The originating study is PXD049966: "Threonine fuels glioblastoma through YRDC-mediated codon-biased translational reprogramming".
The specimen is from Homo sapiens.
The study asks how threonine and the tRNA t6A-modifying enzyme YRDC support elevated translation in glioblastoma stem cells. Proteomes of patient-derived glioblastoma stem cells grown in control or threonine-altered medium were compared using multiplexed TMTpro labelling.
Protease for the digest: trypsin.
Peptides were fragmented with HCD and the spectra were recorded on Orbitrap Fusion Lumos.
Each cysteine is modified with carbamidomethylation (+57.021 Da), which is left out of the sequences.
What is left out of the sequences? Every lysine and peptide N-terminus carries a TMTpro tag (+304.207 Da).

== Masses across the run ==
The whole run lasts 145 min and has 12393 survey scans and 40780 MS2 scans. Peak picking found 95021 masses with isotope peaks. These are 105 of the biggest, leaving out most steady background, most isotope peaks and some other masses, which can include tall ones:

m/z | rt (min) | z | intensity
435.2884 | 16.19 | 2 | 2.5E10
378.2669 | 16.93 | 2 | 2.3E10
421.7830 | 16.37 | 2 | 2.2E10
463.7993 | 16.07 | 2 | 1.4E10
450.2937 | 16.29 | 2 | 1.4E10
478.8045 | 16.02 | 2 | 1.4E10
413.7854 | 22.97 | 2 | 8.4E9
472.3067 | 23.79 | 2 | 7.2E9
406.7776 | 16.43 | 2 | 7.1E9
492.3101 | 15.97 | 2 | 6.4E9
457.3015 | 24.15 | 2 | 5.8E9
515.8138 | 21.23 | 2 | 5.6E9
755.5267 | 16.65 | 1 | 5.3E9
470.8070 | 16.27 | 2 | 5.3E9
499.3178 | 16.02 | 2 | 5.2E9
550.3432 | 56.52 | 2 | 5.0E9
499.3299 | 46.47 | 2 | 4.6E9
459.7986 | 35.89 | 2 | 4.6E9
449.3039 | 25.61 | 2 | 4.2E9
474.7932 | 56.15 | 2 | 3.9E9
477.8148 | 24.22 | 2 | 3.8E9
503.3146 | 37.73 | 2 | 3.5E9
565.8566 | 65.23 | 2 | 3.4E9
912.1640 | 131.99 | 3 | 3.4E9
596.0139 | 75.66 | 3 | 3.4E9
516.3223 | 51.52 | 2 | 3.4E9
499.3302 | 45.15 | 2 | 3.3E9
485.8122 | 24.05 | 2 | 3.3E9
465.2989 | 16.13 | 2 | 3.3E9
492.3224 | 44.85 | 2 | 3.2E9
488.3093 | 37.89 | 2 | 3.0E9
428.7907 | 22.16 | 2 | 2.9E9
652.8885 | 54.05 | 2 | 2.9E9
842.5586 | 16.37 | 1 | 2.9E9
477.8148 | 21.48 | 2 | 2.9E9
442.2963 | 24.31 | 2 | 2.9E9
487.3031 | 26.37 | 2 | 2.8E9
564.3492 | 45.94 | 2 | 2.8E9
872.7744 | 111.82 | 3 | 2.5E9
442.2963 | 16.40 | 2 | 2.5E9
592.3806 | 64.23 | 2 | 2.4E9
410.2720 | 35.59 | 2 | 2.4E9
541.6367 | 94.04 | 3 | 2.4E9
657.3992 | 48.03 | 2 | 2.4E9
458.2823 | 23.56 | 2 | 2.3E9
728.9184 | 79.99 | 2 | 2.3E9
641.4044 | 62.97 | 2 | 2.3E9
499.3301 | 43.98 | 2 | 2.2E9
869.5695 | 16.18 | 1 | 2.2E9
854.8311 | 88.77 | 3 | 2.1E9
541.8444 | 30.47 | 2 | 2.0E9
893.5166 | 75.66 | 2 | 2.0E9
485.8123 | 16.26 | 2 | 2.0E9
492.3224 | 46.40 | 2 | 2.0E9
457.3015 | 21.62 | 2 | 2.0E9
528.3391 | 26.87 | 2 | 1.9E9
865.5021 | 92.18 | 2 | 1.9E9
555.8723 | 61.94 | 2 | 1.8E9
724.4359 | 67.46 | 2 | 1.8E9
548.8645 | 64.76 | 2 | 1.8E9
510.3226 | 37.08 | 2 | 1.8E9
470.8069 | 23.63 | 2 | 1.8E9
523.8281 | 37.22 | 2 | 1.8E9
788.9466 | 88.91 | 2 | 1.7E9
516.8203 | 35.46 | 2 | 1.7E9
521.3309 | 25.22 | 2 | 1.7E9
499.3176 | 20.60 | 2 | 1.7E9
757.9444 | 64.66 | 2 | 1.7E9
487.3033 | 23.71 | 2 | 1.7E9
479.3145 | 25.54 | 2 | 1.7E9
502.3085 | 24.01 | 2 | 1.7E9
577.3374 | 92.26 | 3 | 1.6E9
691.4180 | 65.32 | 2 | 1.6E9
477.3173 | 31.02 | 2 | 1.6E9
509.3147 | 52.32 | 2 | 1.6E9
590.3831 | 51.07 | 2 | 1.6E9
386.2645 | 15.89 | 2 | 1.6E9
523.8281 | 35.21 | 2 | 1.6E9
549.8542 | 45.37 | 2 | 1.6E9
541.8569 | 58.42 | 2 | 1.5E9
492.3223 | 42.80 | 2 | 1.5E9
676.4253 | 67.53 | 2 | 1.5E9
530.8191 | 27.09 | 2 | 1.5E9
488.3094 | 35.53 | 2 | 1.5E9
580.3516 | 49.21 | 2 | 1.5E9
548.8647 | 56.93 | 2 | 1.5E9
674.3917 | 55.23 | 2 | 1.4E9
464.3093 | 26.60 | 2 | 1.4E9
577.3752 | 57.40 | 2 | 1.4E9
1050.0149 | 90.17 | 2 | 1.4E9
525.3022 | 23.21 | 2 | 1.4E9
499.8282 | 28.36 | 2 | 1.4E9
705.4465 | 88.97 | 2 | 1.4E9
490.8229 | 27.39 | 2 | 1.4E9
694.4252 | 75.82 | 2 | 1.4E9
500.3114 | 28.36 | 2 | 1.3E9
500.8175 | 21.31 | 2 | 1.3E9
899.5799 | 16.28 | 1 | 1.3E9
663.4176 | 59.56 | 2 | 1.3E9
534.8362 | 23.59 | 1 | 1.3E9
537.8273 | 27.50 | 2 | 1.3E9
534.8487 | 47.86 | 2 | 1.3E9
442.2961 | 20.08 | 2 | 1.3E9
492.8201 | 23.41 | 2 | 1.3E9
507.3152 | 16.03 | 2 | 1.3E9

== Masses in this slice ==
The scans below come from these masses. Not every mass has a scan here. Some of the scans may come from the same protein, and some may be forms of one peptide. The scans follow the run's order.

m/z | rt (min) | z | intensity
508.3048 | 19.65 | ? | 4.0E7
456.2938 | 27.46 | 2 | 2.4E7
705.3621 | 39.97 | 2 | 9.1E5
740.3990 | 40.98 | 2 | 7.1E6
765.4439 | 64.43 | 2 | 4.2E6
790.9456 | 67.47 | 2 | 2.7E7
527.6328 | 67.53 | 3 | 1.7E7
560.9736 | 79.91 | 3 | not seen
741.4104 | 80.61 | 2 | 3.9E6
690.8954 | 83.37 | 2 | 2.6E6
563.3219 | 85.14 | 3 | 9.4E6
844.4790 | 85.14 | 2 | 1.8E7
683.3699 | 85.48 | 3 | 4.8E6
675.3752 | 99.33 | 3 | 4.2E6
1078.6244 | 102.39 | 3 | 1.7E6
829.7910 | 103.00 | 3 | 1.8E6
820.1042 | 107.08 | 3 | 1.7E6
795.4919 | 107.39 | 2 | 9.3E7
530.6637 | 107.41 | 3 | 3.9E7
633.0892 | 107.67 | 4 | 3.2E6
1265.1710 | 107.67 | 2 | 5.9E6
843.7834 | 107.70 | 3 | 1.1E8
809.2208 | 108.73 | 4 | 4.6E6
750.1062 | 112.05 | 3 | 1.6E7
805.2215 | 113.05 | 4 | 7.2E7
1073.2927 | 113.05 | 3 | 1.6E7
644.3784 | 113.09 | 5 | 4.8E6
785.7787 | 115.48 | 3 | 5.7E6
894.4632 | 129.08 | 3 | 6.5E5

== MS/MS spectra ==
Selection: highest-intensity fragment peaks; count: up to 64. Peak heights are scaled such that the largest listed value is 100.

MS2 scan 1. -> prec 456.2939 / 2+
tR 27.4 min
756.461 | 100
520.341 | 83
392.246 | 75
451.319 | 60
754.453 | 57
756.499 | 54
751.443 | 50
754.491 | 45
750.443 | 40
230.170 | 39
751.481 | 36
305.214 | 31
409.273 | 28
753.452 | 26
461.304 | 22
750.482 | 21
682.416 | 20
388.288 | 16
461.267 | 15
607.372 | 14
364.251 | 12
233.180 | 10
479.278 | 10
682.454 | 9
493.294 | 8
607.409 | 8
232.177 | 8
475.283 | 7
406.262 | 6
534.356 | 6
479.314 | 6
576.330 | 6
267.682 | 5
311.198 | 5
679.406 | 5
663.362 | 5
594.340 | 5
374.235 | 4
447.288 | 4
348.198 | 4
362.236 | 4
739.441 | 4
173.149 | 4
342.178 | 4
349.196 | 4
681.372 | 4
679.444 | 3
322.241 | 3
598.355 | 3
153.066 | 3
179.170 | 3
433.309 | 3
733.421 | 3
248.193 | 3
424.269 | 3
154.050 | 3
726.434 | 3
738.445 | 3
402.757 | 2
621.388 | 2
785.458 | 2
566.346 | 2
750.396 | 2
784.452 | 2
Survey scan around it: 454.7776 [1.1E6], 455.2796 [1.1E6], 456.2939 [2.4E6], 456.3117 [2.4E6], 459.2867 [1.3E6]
Proposed sequence: no confident match

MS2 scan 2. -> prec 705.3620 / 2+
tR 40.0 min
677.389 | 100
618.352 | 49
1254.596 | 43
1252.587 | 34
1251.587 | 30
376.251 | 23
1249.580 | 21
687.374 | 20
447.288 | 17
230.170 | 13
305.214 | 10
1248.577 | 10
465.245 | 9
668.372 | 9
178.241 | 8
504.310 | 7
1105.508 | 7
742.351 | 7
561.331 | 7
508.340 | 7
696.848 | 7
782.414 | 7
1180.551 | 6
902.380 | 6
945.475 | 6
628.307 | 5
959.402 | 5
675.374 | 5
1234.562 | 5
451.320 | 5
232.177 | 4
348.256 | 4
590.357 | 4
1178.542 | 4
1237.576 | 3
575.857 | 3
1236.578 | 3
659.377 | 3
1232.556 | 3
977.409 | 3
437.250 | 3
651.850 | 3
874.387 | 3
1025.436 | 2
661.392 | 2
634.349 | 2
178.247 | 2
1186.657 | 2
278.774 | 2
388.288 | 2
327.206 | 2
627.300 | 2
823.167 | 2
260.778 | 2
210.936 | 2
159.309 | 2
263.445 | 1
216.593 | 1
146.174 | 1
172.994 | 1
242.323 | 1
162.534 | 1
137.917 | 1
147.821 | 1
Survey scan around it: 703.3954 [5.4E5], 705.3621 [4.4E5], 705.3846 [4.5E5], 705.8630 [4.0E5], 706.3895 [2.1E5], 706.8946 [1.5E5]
Proposed sequence: CGGYCGK
How sure: very low, 35%
Other candidates: none close
From: A disintegrin and metalloproteinase with thrombospondin motifs 20 (ADAMTS20, P59510) (or a close relative), if the peptide is right
What each peak is: y1 = 451.320, y2 = 508.340, y3 = 668.372, y6 = 945.475, b1 = 465.245, b4 = 742.351, b5 = 902.380, b6 = 959.402, a1 = 437.250, a5 = 874.387, parent-NH3++ = 696.848, intact tag = 305.214

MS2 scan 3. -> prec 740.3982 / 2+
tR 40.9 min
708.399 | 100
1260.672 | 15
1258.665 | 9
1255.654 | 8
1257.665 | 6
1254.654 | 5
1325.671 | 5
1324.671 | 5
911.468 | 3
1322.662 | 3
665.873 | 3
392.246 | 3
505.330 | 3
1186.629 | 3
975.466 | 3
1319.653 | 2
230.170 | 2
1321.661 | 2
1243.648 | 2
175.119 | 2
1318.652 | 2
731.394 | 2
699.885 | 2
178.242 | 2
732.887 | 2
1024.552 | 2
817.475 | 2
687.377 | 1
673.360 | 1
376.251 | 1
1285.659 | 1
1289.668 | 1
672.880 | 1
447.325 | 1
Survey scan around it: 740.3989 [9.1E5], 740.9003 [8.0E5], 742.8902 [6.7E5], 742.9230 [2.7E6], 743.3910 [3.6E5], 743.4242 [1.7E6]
Proposed sequence: SLPSQQM(+15.99)VNR
How sure: high, 90%
Other candidates: none close
From: Activity-dependent neuroprotector homeobox protein (ADNP, Q9H2P0)
What each peak is: y1 = 175.119, y8 = 975.466, b1 = 392.246, b2 = 505.330, b5 = 817.475, y8-CH4SO = 911.468, y9-CH4SO = 1024.552, parent-CH4SO++ = 708.399, parent-H2O++ = 731.394

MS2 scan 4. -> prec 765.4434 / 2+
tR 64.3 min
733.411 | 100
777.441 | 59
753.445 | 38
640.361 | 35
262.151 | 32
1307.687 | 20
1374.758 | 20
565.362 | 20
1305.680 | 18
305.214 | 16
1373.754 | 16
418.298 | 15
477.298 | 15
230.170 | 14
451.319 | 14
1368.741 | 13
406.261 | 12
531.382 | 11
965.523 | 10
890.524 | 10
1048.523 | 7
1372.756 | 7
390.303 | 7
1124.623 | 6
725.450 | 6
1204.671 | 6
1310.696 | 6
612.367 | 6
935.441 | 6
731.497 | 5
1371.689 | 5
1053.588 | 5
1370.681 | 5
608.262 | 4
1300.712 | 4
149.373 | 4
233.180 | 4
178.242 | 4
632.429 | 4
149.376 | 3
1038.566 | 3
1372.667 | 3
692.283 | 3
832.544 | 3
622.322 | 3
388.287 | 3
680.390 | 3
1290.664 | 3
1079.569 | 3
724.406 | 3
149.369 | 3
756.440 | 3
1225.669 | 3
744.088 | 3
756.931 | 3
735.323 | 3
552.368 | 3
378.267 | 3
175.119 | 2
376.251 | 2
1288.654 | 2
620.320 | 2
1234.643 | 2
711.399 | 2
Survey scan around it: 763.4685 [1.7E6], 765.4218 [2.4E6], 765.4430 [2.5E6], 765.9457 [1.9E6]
Proposed sequence: TAYLPDNK
How sure: very high, 99%
Other candidates: none close
From: E3 ubiquitin-protein ligase DTX3L (DTX3L, Q8TDB6)
What each peak is: y1 = 451.319, y2 = 565.362, y3 = 680.390, y4 = 777.441, y5 = 890.524, y6 = 1053.588, y7 = 1124.623, b1 = 406.261, b2 = 477.298, b3 = 640.361, b4 = 753.445, b6 = 965.523, b7 = 1079.569, a1 = 378.267, a3 = 612.367, a4 = 725.450, parent-H2O++ = 756.440, parent-NH3++ = 756.931, intact tag = 305.214

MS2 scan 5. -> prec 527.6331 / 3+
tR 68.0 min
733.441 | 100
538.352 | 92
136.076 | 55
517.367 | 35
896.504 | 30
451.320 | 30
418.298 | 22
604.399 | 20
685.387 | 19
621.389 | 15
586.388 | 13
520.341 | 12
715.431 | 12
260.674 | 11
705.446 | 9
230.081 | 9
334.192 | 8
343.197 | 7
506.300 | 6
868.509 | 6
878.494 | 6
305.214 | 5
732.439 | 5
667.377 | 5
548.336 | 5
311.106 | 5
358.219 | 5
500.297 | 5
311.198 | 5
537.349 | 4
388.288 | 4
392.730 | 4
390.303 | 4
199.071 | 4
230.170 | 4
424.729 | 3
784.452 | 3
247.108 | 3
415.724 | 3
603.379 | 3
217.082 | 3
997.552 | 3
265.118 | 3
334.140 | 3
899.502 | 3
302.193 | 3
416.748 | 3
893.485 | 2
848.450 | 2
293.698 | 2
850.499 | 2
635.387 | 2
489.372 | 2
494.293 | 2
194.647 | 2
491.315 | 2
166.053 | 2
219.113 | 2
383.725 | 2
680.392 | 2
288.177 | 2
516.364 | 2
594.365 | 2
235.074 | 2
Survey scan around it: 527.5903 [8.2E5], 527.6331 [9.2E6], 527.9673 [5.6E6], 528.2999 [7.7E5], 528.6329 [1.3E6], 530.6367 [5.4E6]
Proposed sequence: LVSEYM(+15.99)SK
How sure: very high, 99%
Other candidates: none close
From: Alcohol dehydrogenase class-3 (ADH5, P11766)
What each peak is: y1 = 451.320, y2 = 538.352, y3 = 685.387, y3++ = 343.197, y4 = 848.450, y4++ = 424.729, b1 = 418.298, b2 = 517.367, b3 = 604.399, b4 = 733.441, b5 = 896.504, y2-H2O = 520.341, y2-H2O++ = 260.674, y3-CH4SO = 621.389, y3-H2O = 667.377, y3-CH4SO++ = 311.198, y3-H2O++ = 334.192, y4-CH4SO = 784.452, y4-CH4SO++ = 392.730, y4-H2O++ = 415.724, b3-H2O = 586.388, b4-H2O = 715.431, b5-H2O = 878.494, a1 = 390.303, a2 = 489.372, a4 = 705.446, a5 = 868.509, parent-CH4SO+++ = 506.300, internal-SE-H2O = 199.071, internal-SE = 217.082, internal-M(+15.99)S = 235.074, internal-YM(+15.99) = 311.106, imm Y = 136.076, intact tag = 305.214

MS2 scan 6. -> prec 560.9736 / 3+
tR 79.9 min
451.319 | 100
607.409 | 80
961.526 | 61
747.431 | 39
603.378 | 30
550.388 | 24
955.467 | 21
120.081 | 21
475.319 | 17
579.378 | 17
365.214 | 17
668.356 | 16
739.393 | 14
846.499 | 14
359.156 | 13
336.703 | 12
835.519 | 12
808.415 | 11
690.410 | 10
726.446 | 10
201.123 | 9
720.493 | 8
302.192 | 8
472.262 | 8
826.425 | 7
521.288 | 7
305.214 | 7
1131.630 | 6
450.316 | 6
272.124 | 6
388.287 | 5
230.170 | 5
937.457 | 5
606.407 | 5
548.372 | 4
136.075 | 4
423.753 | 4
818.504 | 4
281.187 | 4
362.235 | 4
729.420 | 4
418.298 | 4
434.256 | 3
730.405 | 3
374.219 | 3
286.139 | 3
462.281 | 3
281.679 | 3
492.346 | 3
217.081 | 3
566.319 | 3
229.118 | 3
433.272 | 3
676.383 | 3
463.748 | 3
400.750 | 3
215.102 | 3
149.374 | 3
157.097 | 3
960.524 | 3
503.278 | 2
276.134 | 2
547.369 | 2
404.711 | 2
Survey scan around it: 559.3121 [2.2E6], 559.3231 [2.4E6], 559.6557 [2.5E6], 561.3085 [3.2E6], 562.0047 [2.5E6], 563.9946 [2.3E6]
Proposed sequence: ESFASEFQK
How sure: very high, 99%
Other candidates: none close
From: E3 ubiquitin-protein ligase DTX3L (DTX3L, Q8TDB6)
What each peak is: y1 = 451.319, y2 = 579.378, y3 = 726.446, b1 = 434.256, b2 = 521.288, b3 = 668.356, b4 = 739.393, b5 = 826.425, b6 = 955.467, y2-NH3++ = 281.679, b2-H2O = 503.278, b5-H2O = 808.415, b6-H2O = 937.457, imm F = 120.081, intact tag = 305.214
Likely also present: GLQSGVDIGVK (3+), giving b2 = 475.319, y2 = 550.388, b3 = 603.378, y3 = 607.409, b4 = 690.410, y4 = 720.493, b5 = 747.431, y5 = 835.519, b6 = 846.499, b7 = 961.526, b9 = 1131.630

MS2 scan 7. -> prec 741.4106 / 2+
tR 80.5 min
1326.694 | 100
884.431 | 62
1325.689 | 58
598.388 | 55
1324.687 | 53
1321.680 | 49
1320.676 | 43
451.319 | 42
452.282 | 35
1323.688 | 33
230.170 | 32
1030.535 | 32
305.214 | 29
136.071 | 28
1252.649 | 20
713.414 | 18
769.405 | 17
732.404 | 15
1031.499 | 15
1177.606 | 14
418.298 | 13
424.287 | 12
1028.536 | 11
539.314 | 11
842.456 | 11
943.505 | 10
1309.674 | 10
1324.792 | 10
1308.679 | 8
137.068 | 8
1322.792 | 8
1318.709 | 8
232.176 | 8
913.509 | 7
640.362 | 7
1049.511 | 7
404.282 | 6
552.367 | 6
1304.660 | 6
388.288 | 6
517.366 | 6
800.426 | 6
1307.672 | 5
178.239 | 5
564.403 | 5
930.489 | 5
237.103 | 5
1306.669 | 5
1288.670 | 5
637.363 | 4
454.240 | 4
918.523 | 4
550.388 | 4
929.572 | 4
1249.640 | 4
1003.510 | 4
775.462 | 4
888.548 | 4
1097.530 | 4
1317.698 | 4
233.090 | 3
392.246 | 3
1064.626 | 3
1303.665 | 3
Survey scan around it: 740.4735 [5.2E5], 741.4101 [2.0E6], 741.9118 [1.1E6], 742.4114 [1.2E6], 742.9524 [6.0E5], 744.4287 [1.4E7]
Proposed sequence: FSTEDFK
How sure: very high, 99%
Other candidates: none close
From: Autophagy-related protein 2 homolog B (ATG2B, Q96BY7)
What each peak is: y1 = 451.319, y2 = 598.388, y3 = 713.414, y4 = 842.456, y5 = 943.505, y6 = 1030.535, b1 = 452.282, b2 = 539.314, b3 = 640.362, b4 = 769.405, b5 = 884.431, b6 = 1031.499, a1 = 424.287, a6 = 1003.510, parent-H2O++ = 732.404, intact tag = 305.214

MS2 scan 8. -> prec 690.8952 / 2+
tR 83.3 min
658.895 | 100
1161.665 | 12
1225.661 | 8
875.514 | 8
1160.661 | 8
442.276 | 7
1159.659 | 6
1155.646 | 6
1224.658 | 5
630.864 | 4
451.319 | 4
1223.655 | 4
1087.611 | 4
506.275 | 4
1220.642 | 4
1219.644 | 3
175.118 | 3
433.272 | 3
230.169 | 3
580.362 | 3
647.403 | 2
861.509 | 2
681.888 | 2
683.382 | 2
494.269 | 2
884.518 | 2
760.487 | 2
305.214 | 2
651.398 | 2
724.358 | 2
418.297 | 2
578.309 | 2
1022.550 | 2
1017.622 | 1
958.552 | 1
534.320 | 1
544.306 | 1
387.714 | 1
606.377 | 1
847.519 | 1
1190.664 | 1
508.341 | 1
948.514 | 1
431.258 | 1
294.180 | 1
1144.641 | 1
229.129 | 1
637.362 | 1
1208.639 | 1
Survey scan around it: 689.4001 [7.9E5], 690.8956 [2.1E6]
Proposed sequence: QTLLDM(+15.99)IAR
How sure: high, 90%
Other candidates: none close
From: Cullin-3 (CUL3, Q13618)
What each peak is: y1 = 175.118, y4 = 506.275, y8 = 948.514, b1 = 433.272, b2 = 534.320, b3 = 647.403, b4 = 760.487, b5 = 875.514, b6 = 1022.550, y2-NH3 = 229.129, y4-CH4SO = 442.276, y8-CH4SO = 884.518, b6-CH4SO = 958.552, a5 = 847.519, parent-CH4SO++ = 658.895, parent-H2O++ = 681.888, intact tag = 305.214

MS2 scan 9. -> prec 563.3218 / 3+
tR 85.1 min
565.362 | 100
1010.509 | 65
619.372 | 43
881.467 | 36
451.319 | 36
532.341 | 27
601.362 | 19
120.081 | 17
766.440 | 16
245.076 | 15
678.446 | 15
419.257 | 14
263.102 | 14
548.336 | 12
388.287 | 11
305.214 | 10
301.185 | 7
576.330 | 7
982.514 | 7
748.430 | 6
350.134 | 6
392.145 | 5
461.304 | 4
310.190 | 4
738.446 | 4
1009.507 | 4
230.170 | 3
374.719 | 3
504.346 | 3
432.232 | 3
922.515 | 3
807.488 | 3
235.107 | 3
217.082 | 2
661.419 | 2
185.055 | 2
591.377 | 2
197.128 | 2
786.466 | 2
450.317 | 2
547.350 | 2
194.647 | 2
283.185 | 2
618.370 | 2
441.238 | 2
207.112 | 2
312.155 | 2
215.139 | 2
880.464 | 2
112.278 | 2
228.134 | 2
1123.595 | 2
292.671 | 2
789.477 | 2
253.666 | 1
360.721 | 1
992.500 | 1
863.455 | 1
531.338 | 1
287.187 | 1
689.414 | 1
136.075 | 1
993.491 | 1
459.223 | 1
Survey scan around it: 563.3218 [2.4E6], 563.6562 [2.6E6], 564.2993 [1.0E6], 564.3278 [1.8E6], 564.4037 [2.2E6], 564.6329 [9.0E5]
Proposed sequence: NLSFDEINK
How sure: very high, 99%
Other candidates: none close
From: Alcohol dehydrogenase class-3 (ADH5, P11766)
What each peak is: y1 = 451.319, y2 = 565.362, y2++ = 283.185, y3 = 678.446, y4 = 807.488, y5 = 922.515, b1 = 419.257, b2 = 532.341, b3 = 619.372, b4 = 766.440, b5 = 881.467, b6 = 1010.509, b7 = 1123.595, y2-H2O = 547.350, y2-NH3 = 548.336, y3-NH3 = 661.419, y4-H2O = 789.477, b3-H2O = 601.362, b4-H2O = 748.430, b5-H2O = 863.455, b6-H2O = 992.500, b6-NH3 = 993.491, a2 = 504.346, a3 = 591.377, a4 = 738.446, a6 = 982.514, internal-SF-CO = 207.112, internal-DE-CO = 217.082, internal-IN = 228.134, internal-SF = 235.107, internal-DE = 245.076, internal-FD = 263.102, internal-SFD = 350.134, internal-FDE = 392.145, imm F = 120.081, intact tag = 305.214

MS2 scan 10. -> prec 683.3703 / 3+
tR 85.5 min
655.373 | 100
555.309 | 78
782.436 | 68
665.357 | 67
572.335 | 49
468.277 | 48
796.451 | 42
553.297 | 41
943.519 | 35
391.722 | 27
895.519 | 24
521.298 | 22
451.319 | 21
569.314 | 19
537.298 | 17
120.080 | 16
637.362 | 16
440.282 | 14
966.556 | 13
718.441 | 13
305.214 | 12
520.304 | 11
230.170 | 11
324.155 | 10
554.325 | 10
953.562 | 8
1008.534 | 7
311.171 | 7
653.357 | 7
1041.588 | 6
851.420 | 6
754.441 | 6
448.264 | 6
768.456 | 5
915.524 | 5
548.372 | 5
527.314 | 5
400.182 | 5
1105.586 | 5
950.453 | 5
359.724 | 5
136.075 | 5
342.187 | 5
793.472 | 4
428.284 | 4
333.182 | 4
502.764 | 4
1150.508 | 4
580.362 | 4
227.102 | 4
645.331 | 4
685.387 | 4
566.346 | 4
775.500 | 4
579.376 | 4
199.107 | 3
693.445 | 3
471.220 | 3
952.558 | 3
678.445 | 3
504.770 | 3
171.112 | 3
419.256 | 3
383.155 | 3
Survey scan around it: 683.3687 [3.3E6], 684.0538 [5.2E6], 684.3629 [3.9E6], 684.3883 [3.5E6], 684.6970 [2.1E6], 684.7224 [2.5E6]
Proposed sequence: NTYIFPPEPSM(+15.99)K
How sure: very high, 99%
Other candidates: none close
From: Methylmalonyl-CoA mutase, mitochondrial (MMUT, P22033)
What each peak is: y1 = 451.319, y3 = 685.387, y4 = 782.436, y4++ = 391.722, y6 = 1008.534, y6++ = 504.770, y7 = 1105.586, y7++ = 553.297, b1 = 419.256, b2 = 520.304, b4 = 796.451, b5 = 943.519, y4-CH4SO = 718.441, y4-CH4SO++ = 359.724, y7-CH4SO = 1041.588, y7-CH4SO++ = 521.298, b3-H2O = 665.357, a3 = 655.373, a4 = 768.456, a5 = 915.524, internal-PE-CO = 199.107, internal-PE = 227.102, internal-PPE = 324.155, internal-FPPE = 471.220, imm F = 120.080, imm Y = 136.075, intact tag = 305.214

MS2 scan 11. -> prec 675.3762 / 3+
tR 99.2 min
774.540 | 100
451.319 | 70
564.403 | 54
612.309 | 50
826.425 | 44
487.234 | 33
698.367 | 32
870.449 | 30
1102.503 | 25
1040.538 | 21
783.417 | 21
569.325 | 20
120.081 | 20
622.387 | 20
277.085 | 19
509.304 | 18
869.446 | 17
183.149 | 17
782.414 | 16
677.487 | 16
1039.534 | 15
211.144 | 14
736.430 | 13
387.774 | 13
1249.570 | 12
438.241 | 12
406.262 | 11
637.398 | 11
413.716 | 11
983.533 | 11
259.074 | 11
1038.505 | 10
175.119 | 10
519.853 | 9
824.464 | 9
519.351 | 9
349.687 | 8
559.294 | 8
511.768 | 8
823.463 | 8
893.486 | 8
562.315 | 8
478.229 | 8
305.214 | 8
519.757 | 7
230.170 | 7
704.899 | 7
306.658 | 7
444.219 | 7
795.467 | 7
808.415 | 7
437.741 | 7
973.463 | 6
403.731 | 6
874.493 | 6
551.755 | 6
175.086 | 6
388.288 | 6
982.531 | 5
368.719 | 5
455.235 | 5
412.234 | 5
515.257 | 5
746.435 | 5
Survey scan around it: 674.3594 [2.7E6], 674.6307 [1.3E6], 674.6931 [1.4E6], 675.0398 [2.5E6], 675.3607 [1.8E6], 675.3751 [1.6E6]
Proposed sequence: TYEQM(+15.99)EFPLLK with an M+1 precursor
How sure: very high, 99%
Other candidates: none close
From: Activity-dependent neuroprotector homeobox protein (ADNP, Q9H2P0)
What each peak is: y1 = 451.319, y2 = 564.403, y3 = 677.487, y4 = 774.540, y4++ = 387.774, b1 = 406.262, b2 = 569.325, b3 = 698.367, b4 = 826.425, b5 = 973.463, b6 = 1102.503, b7 = 1249.570, b4-H2O = 808.415, b6-CH4SO = 1038.505, internal-PL-CO = 183.149, internal-PL = 211.144, internal-M(+15.99)E-H2O = 259.074, internal-M(+15.99)E = 277.085, imm F = 120.081, intact tag = 305.214

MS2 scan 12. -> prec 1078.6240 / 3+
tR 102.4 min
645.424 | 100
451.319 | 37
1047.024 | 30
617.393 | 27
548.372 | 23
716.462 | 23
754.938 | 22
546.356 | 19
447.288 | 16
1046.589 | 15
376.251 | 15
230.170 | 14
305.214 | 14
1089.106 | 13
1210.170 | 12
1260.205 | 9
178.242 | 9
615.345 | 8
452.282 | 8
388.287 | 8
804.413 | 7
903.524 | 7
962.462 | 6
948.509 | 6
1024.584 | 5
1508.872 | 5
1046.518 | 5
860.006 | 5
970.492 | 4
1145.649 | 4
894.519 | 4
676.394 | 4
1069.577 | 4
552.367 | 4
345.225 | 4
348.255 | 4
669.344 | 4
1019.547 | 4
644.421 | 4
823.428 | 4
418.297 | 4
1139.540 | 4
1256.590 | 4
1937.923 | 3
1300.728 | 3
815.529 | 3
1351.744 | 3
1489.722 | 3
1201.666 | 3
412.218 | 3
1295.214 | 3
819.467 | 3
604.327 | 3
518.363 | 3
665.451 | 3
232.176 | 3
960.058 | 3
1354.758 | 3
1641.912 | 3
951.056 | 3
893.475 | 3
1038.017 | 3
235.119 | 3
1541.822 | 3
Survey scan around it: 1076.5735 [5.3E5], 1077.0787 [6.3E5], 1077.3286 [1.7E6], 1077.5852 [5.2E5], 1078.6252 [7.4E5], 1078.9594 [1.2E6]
Proposed sequence: AAVAW(+15.99)EAGKPLSIEEIEVAPPK
How sure: high, 90%
Other candidates: none close
From: Alcohol dehydrogenase class-3 (ADH5, P11766)
What each peak is: y1 = 451.319, y2 = 548.372, y3 = 645.424, y4 = 716.462, y5 = 815.529, b1 = 376.251, b2 = 447.288, b3 = 546.356, b4 = 617.393, b5 = 819.467, b6 = 948.509, b7 = 1019.547, b9 = 1508.872, b9++ = 754.938, b11++ = 860.006, b12++ = 903.524, b13++ = 960.058, b14++ = 1024.584, b15++ = 1089.106, b16++ = 1145.649, b17++ = 1210.170, b19++ = 1295.214, y18-NH3++ = 1300.728, b12-H2O++ = 894.519, b13-H2O++ = 951.056, b17-NH3++ = 1201.666, a1 = 348.255, a3 = 518.363, internal-PLSIEE = 669.344, intact tag = 305.214

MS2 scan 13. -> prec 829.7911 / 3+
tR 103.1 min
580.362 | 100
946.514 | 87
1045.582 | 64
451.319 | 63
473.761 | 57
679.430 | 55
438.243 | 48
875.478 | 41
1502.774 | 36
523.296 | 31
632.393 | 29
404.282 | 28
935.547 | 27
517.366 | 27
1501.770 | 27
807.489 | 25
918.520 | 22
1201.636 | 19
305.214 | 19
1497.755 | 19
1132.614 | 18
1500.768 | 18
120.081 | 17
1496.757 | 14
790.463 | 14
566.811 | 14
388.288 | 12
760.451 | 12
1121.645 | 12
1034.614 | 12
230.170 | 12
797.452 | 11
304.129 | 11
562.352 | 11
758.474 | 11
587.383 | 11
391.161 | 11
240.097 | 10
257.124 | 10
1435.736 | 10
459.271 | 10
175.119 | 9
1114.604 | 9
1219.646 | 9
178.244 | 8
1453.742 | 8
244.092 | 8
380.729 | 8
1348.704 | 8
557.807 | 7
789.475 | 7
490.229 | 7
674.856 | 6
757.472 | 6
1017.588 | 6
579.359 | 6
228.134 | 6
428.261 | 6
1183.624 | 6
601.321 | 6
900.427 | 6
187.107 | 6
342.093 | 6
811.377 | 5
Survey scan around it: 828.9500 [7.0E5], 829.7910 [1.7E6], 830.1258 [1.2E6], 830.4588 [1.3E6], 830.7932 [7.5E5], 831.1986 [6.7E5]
Proposed sequence: VLDQDAVSSFSVQQVEK
How sure: very high, 99%
Other candidates: none close
From: PH and SEC7 domain-containing protein 3 (PSD3, Q9NYI0)
What each peak is: y1 = 451.319, y2 = 580.362, y3 = 679.430, y4 = 807.489, y5 = 935.547, y6 = 1034.614, y7 = 1121.645, b1 = 404.282, b2 = 517.366, b3 = 632.393, b4 = 760.451, b5 = 875.478, b6 = 946.514, b7 = 1045.582, b8 = 1132.614, b9 = 1219.646, b11 = 1453.742, y2-H2O = 562.352, y4-H2O = 789.475, y4-NH3 = 790.463, y5-NH3 = 918.520, y5-H2O++ = 459.271, y6-NH3 = 1017.588, b8-H2O = 1114.604, b9-H2O = 1201.636, b10-H2O = 1348.704, b11-H2O = 1435.736, internal-VS = 187.107, internal-VQ = 228.134, internal-DQ = 244.092, internal-QQ = 257.124, imm F = 120.081, intact tag = 305.214

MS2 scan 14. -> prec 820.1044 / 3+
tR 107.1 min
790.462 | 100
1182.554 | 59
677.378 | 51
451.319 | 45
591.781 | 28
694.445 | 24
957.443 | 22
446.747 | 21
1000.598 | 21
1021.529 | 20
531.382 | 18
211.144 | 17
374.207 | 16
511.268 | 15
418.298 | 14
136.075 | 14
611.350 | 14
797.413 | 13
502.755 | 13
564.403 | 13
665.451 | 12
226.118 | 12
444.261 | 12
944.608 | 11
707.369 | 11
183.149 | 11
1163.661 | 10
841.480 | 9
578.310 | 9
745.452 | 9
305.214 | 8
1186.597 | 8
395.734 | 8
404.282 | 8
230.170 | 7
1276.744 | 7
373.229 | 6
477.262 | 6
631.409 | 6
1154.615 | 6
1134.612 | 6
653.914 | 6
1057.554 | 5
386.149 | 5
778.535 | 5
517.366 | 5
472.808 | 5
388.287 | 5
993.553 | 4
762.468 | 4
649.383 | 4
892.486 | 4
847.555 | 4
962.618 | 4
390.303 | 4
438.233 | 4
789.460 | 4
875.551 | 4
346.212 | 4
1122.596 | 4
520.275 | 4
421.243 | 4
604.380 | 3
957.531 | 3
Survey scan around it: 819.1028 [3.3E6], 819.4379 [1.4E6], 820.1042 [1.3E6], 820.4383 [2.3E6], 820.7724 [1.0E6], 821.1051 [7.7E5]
Proposed sequence: GDTVIPLYIPQCGECK
How sure: very high, 99%
Other candidates: none close
From: Alcohol dehydrogenase class-3 (ADH5, P11766)
What each peak is: y1 = 451.319, y2 = 611.350, y4 = 797.413, y5 = 957.443, y7 = 1182.554, y7++ = 591.781, b2 = 477.262, b3 = 578.310, b4 = 677.378, b5 = 790.462, b7 = 1000.598, b8 = 1163.661, b9 = 1276.744, a4 = 649.383, a5 = 762.468, internal-IP-CO = 183.149, internal-IP = 211.144, internal-PQ = 226.118, internal-PLY = 374.207, internal-PQC = 386.149, imm Y = 136.075, intact tag = 305.214

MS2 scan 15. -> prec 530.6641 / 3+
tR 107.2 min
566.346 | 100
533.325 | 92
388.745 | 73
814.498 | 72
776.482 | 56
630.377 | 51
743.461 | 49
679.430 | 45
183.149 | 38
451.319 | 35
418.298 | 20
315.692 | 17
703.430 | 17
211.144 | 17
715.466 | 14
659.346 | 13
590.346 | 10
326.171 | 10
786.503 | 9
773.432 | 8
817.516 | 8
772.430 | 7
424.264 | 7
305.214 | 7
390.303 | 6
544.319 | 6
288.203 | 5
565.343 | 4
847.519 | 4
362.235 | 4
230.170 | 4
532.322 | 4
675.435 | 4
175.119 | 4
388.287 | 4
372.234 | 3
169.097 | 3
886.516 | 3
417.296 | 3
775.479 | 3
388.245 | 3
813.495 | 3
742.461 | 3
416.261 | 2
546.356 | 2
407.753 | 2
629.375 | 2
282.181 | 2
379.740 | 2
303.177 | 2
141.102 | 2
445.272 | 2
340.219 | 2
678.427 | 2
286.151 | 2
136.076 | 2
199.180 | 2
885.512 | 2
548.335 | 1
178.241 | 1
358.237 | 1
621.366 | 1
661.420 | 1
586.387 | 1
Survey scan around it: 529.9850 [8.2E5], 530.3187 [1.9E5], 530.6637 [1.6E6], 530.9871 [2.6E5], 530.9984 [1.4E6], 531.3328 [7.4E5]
Proposed sequence: IDPLAPLDK
How sure: very high, 99%
Other candidates: none close
From: Alcohol dehydrogenase class-3 (ADH5, P11766)
What each peak is: y1 = 451.319, y2 = 566.346, y3 = 679.430, y3++ = 340.219, y4 = 776.482, y4++ = 388.745, y5 = 847.519, y5++ = 424.264, b1 = 418.298, b2 = 533.325, b3 = 630.377, b4 = 743.461, b5 = 814.498, y2-H2O = 548.335, y3-H2O = 661.420, y4-H2O++ = 379.740, a1 = 390.303, a4 = 715.466, a5 = 786.503, internal-AP-CO = 141.102, internal-AP = 169.097, internal-PL-CO = 183.149, internal-PL = 211.144, internal-PLA = 282.181, internal-DPL = 326.171, intact tag = 305.214

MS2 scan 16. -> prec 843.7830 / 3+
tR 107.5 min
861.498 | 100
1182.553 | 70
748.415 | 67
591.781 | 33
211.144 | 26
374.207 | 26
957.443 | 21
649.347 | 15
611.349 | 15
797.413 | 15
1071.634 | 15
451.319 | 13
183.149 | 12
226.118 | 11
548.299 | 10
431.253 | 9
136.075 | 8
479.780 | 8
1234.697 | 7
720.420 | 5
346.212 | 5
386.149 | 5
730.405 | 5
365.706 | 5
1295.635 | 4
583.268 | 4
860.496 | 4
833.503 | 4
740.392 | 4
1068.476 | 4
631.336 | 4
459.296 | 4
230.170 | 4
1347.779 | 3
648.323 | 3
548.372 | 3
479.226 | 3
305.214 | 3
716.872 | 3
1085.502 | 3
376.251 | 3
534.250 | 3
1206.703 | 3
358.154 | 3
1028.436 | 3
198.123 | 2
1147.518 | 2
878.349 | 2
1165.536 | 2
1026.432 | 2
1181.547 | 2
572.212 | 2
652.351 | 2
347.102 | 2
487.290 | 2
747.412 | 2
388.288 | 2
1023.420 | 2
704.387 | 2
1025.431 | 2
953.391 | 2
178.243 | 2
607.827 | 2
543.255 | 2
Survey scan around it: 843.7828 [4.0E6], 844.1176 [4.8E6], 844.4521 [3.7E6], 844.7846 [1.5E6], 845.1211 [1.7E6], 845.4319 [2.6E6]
Compared with scan 14, the neutral mass is about 71.04 Da heavier. The peaks in common include scan 14's y1, y2, y4, y5, y7 and y7++. Shifted by that mass: scan 14's b2 to 548.299 (b3 here), b3 to 649.347 (b4 here), b4 to 748.415 (b5 here), b5 to 861.498 (b6 here), b7 to 1071.634 (b8 here).
Proposed sequence: AGDTVIPLYIPQCGECK
How sure: very high, 99%
Other candidates: none close
From: Alcohol dehydrogenase class-3 (ADH5, P11766)
What each peak is: y1 = 451.319, y2 = 611.349, y3 = 740.392, y4 = 797.413, y5 = 957.443, y5++ = 479.226, y6 = 1085.502, y6++ = 543.255, y7 = 1182.553, y7++ = 591.781, y8 = 1295.635, y8++ = 648.323, b1 = 376.251, b3 = 548.299, b4 = 649.347, b5 = 748.415, b6 = 861.498, b8 = 1071.634, b9 = 1234.697, b10 = 1347.779, y6-NH3 = 1068.476, y6-H2O++ = 534.250, y7-NH3 = 1165.536, y7-NH3++ = 583.268, b4-H2O = 631.336, b5-H2O = 730.405, a5 = 720.420, a6 = 833.503, a9 = 1206.703, internal-IP-CO = 183.149, internal-PQ-CO = 198.123, internal-IP = 211.144, internal-PQ = 226.118, internal-CGE = 347.102, internal-PLY = 374.207, internal-PQC = 386.149, internal-IPLY = 487.290, internal-PQCGE = 572.212, imm Y = 136.075, intact tag = 305.214

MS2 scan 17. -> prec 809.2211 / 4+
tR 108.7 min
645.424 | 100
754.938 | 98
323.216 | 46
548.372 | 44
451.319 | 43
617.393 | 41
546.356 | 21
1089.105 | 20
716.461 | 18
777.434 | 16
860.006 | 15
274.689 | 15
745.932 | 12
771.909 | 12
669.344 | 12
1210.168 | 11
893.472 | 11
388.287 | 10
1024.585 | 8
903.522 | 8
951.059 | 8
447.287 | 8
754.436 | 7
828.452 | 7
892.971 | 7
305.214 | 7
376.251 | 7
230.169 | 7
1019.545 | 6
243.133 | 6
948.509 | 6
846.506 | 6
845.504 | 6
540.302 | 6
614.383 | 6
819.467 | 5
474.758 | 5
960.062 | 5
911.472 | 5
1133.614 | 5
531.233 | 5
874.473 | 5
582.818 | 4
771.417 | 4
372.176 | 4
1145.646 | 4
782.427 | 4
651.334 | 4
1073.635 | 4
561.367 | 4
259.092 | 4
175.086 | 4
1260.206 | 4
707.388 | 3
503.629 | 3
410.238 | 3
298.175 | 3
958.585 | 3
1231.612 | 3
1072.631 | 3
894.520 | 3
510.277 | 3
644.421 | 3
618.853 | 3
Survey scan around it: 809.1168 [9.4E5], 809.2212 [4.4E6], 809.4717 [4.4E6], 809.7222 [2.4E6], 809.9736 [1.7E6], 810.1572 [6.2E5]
The same neutral mass as scan 12, in a different charge state, but 6 min later. The peaks in common include that scan's b14++, b15++, b16++, b17++, y1, y2, y3 and y4.
Proposed sequence: AAVAW(+15.99)EAGKPLSIEEIEVAPPK
How sure: high, 90%
Other candidates: none close
From: Alcohol dehydrogenase class-3 (ADH5, P11766)
What each peak is: y1 = 451.319, y2 = 548.372, y2++ = 274.689, y3 = 645.424, y3++ = 323.216, y4 = 716.461, b1 = 376.251, b2 = 447.287, b3 = 546.356, b4 = 617.393, b5 = 819.467, b6 = 948.509, b7 = 1019.545, b9++ = 754.938, b11++ = 860.006, b12++ = 903.522, b13++ = 960.062, b14++ = 1024.585, b15++ = 1089.105, b16++ = 1145.646, b17++ = 1210.168, b9-H2O++ = 745.932, b12-H2O++ = 894.520, b13-H2O++ = 951.059, internal-IE = 243.133, internal-EE = 259.092, internal-PLS = 298.175, internal-IEE = 372.176, internal-PLSIE = 540.302, internal-AGK = 561.367, internal-PLSIEE = 669.344, intact tag = 305.214

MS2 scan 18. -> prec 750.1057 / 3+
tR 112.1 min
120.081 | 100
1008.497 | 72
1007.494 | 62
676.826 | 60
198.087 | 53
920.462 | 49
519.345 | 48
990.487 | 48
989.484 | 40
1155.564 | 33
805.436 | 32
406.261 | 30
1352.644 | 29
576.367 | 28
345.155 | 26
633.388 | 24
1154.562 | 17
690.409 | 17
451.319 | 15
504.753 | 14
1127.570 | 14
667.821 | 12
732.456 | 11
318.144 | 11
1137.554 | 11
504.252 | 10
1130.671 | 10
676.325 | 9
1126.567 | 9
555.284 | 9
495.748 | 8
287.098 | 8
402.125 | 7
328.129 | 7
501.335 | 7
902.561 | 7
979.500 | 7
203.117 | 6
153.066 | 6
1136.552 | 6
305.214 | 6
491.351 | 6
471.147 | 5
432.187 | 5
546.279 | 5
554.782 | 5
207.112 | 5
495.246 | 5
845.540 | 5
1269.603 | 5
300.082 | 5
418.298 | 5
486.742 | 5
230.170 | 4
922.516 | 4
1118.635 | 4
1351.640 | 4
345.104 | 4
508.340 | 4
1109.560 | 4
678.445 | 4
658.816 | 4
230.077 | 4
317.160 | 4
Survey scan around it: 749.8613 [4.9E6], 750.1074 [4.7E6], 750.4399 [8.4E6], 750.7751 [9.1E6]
Proposed sequence: LGASVIGIDPVDENIK
How sure: high, 90%
Other candidates: none close
From: Ubiquinone biosynthesis O-methyltransferase, mitochondrial (COQ3, Q9NZJ6)
What each peak is: y1 = 451.319, y3 = 678.445, y5 = 922.516, y7 = 1118.635, b1 = 418.298, b4 = 633.388, b5 = 732.456, b6 = 845.540, b7 = 902.561, b9 = 1130.671, intact tag = 305.214

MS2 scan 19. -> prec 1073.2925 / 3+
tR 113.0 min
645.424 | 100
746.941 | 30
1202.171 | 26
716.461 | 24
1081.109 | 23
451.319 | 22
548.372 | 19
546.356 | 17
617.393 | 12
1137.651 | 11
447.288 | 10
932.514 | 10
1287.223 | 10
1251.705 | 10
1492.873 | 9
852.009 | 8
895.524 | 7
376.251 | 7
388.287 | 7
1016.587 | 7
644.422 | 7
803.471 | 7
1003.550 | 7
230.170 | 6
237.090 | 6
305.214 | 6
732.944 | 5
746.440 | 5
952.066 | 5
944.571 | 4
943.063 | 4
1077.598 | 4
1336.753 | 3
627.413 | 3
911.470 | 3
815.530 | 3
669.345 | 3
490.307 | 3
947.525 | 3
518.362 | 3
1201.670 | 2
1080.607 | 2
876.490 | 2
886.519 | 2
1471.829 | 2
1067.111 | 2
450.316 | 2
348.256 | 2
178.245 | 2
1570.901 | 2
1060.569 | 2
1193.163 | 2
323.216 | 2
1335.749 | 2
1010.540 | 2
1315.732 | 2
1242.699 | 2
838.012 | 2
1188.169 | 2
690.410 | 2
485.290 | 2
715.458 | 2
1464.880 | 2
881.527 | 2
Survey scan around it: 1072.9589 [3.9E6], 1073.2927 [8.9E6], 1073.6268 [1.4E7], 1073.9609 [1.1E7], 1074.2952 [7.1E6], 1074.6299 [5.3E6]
Against scan 12, this peptide measures about 15.99 Da lighter. Recurring here: scan 12's b2, b3, b4, y1, y2, y3, y4 and y5. Moved by the same mass, divided by the ion's charge: scan 12's b5 to 803.471, b6 to 932.514, b7 to 1003.550, b9 to 1492.873, b9++ to 746.941.
Proposed sequence: AAVAWEAGKPLSIEEIEVAPPK
How sure: very high, 99%
Other candidates: none close
From: Alcohol dehydrogenase class-3 (ADH5, P11766)
What each peak is: y1 = 451.319, y2 = 548.372, y3 = 645.424, y3++ = 323.216, y4 = 716.461, y5 = 815.530, y6 = 944.571, y9 = 1315.732, y19++ = 1336.753, b1 = 376.251, b2 = 447.288, b3 = 546.356, b4 = 617.393, b5 = 803.471, b6 = 932.514, b7 = 1003.550, b8 = 1060.569, b9 = 1492.873, b9++ = 746.941, b11++ = 852.009, b12++ = 895.524, b13++ = 952.066, b14++ = 1016.587, b15++ = 1081.109, b16++ = 1137.651, b17++ = 1202.171, b18++ = 1251.705, b19++ = 1287.223, b20++ = 1335.749, y3-H2O = 627.413, b12-H2O++ = 886.519, b13-H2O++ = 943.063, b17-H2O++ = 1193.163, b18-H2O++ = 1242.699, a1 = 348.256, a3 = 518.362, a9 = 1464.880, internal-PLSIEE = 669.345, internal-EAGK = 690.410, intact tag = 305.214

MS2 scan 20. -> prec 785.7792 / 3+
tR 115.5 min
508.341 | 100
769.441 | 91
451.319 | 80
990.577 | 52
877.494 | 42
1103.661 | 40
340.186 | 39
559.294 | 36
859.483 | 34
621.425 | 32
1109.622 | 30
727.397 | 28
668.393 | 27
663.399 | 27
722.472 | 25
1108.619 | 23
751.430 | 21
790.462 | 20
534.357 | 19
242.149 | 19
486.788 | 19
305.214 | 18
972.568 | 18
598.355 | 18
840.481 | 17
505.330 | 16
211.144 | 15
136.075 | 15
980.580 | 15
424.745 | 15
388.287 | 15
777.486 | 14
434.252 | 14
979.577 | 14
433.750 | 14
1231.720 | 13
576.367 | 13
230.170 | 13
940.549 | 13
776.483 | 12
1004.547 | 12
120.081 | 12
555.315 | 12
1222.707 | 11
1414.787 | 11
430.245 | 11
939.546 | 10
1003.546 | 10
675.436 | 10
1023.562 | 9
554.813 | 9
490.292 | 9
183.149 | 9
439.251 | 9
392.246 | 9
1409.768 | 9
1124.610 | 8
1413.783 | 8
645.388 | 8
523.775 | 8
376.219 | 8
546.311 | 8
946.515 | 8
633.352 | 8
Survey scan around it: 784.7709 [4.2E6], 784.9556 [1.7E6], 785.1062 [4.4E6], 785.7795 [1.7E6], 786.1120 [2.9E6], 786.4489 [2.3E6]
Proposed sequence: GLTVDSILQTDDATLGK
How sure: very high, 99%
Other candidates: none close
From: Endonuclease III-like protein 1 (NTHL1, P78549)
What each peak is: y1 = 451.319, y2 = 508.341, y3 = 621.425, y4 = 722.472, y7 = 1023.562, y8 = 1124.610, b3 = 576.367, b4 = 675.436, b5 = 790.462, b6 = 877.494, b7 = 990.577, b8 = 1103.661, b9 = 1231.720, y5-NH3 = 776.483, b6-H2O = 859.483, b7-H2O = 972.568, intact tag = 305.214

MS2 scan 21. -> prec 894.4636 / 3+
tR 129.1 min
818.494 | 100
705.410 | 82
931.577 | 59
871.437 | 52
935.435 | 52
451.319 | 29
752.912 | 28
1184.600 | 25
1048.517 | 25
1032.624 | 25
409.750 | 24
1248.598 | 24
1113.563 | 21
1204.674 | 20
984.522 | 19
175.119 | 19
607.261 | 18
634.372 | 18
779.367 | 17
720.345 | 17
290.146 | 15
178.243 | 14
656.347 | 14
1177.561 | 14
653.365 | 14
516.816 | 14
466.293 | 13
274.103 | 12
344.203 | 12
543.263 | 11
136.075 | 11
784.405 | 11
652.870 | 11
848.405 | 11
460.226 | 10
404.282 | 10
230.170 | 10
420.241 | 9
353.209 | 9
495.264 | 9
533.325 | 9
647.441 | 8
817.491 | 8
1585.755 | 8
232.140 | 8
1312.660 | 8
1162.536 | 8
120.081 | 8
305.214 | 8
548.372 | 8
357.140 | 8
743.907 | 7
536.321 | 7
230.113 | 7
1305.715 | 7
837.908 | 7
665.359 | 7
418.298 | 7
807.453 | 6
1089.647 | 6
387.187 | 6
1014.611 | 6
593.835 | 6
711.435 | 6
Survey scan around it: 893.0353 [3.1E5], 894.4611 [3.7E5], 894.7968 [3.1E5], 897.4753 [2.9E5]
Proposed sequence: DLTALLTGDTQAEISQIM(+15.99)NNGR
How sure: very high, 99%
Other candidates: none close
From: PH and SEC7 domain-containing protein 3 (PSD3, Q9NYI0)
What each peak is: y1 = 175.119, y2 = 232.140, y4 = 460.226, y5 = 607.261, y6 = 720.345, y7 = 848.405, y8 = 935.435, y9 = 1048.517, y10 = 1177.561, y11 = 1248.598, b1 = 420.241, b2 = 533.325, b3 = 634.372, b4 = 705.410, b5 = 818.494, b6 = 931.577, b7 = 1032.624, b8 = 1089.647, b9 = 1204.674, b10 = 1305.715, y5-CH4SO = 543.263, y6-CH4SO = 656.347, y7-CH4SO = 784.405, y8-CH4SO = 871.437, y9-CH4SO = 984.522, y10-CH4SO = 1113.563, y11-CH4SO = 1184.600, y12-CH4SO = 1312.660, y15-CH4SO = 1585.755, b7-H2O = 1014.611, internal-TQ = 230.113, internal-TGD = 274.103, internal-LTGD = 387.187, intact tag = 305.214

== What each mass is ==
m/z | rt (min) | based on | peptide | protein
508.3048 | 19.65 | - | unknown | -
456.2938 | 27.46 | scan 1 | unknown | -
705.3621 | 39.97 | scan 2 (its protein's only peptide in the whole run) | CGGYCGK (only a guess) | ADAMTS20 (or a close relative), if the peptide is right (rests on one peptide)
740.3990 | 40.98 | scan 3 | SLPSQQM(+15.99)VNR | ADNP
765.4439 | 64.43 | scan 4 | TAYLPDNK | DTX3L
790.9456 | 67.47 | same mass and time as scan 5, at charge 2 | LVSEYM(+15.99)SK | ADH5
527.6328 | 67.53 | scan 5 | LVSEYM(+15.99)SK | ADH5
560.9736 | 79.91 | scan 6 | ESFASEFQK | DTX3L
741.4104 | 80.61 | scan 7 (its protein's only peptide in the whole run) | FSTEDFK | ATG2B (rests on one peptide)
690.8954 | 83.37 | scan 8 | QTLLDM(+15.99)IAR | CUL3
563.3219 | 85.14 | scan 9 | NLSFDEINK | ADH5
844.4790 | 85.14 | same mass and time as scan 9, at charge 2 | NLSFDEINK | ADH5
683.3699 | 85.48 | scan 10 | NTYIFPPEPSM(+15.99)K | MMUT
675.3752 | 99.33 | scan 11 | TYEQM(+15.99)EFPLLK with an M+1 precursor | ADNP
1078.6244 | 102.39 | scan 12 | AAVAW(+15.99)EAGKPLSIEEIEVAPPK | ADH5
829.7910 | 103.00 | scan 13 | VLDQDAVSSFSVQQVEK | PSD3
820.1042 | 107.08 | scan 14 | GDTVIPLYIPQCGECK | ADH5
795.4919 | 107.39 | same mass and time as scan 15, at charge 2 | IDPLAPLDK | ADH5
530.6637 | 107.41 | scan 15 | IDPLAPLDK | ADH5
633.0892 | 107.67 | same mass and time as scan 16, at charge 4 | AGDTVIPLYIPQCGECK | ADH5
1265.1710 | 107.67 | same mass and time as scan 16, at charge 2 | AGDTVIPLYIPQCGECK | ADH5
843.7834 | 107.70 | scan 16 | AGDTVIPLYIPQCGECK | ADH5
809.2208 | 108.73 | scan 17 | AAVAW(+15.99)EAGKPLSIEEIEVAPPK | ADH5
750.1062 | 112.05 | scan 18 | LGASVIGIDPVDENIK | COQ3
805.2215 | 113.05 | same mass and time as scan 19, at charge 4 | AAVAWEAGKPLSIEEIEVAPPK | ADH5
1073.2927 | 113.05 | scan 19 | AAVAWEAGKPLSIEEIEVAPPK | ADH5
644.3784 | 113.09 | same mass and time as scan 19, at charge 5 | AAVAWEAGKPLSIEEIEVAPPK | ADH5
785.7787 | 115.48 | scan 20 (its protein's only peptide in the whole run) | GLTVDSILQTDDATLGK | NTHL1 (rests on one peptide)
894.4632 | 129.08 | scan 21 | DLTALLTGDTQAEISQIM(+15.99)NNGR | PSD3

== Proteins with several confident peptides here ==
- Scans 3 and 11: 2 peptides of Activity-dependent neuroprotector homeobox protein (ADNP, Q9H2P0). These scans cover residues 297-306 and 718-728 of its 1102 residues.
- Scans 4 and 6: 2 peptides of E3 ubiquitin-protein ligase DTX3L (DTX3L, Q8TDB6). These scans cover residues 292-300 and 661-668 of its 740 residues.
- Scans 5, 9, 12, 14, 15, 16, 17 and 19: 6 peptides of Alcohol dehydrogenase class-3 (ADH5, P11766). These scans cover residues 10-31, 85-101, 160-168, 331-338 and 349-357 of its 374 residues.
- Scans 13 and 21: 2 peptides of PH and SEC7 domain-containing protein 3 (PSD3, Q9NYI0). These scans cover residues 155-171 and 216-237 of its 1048 residues.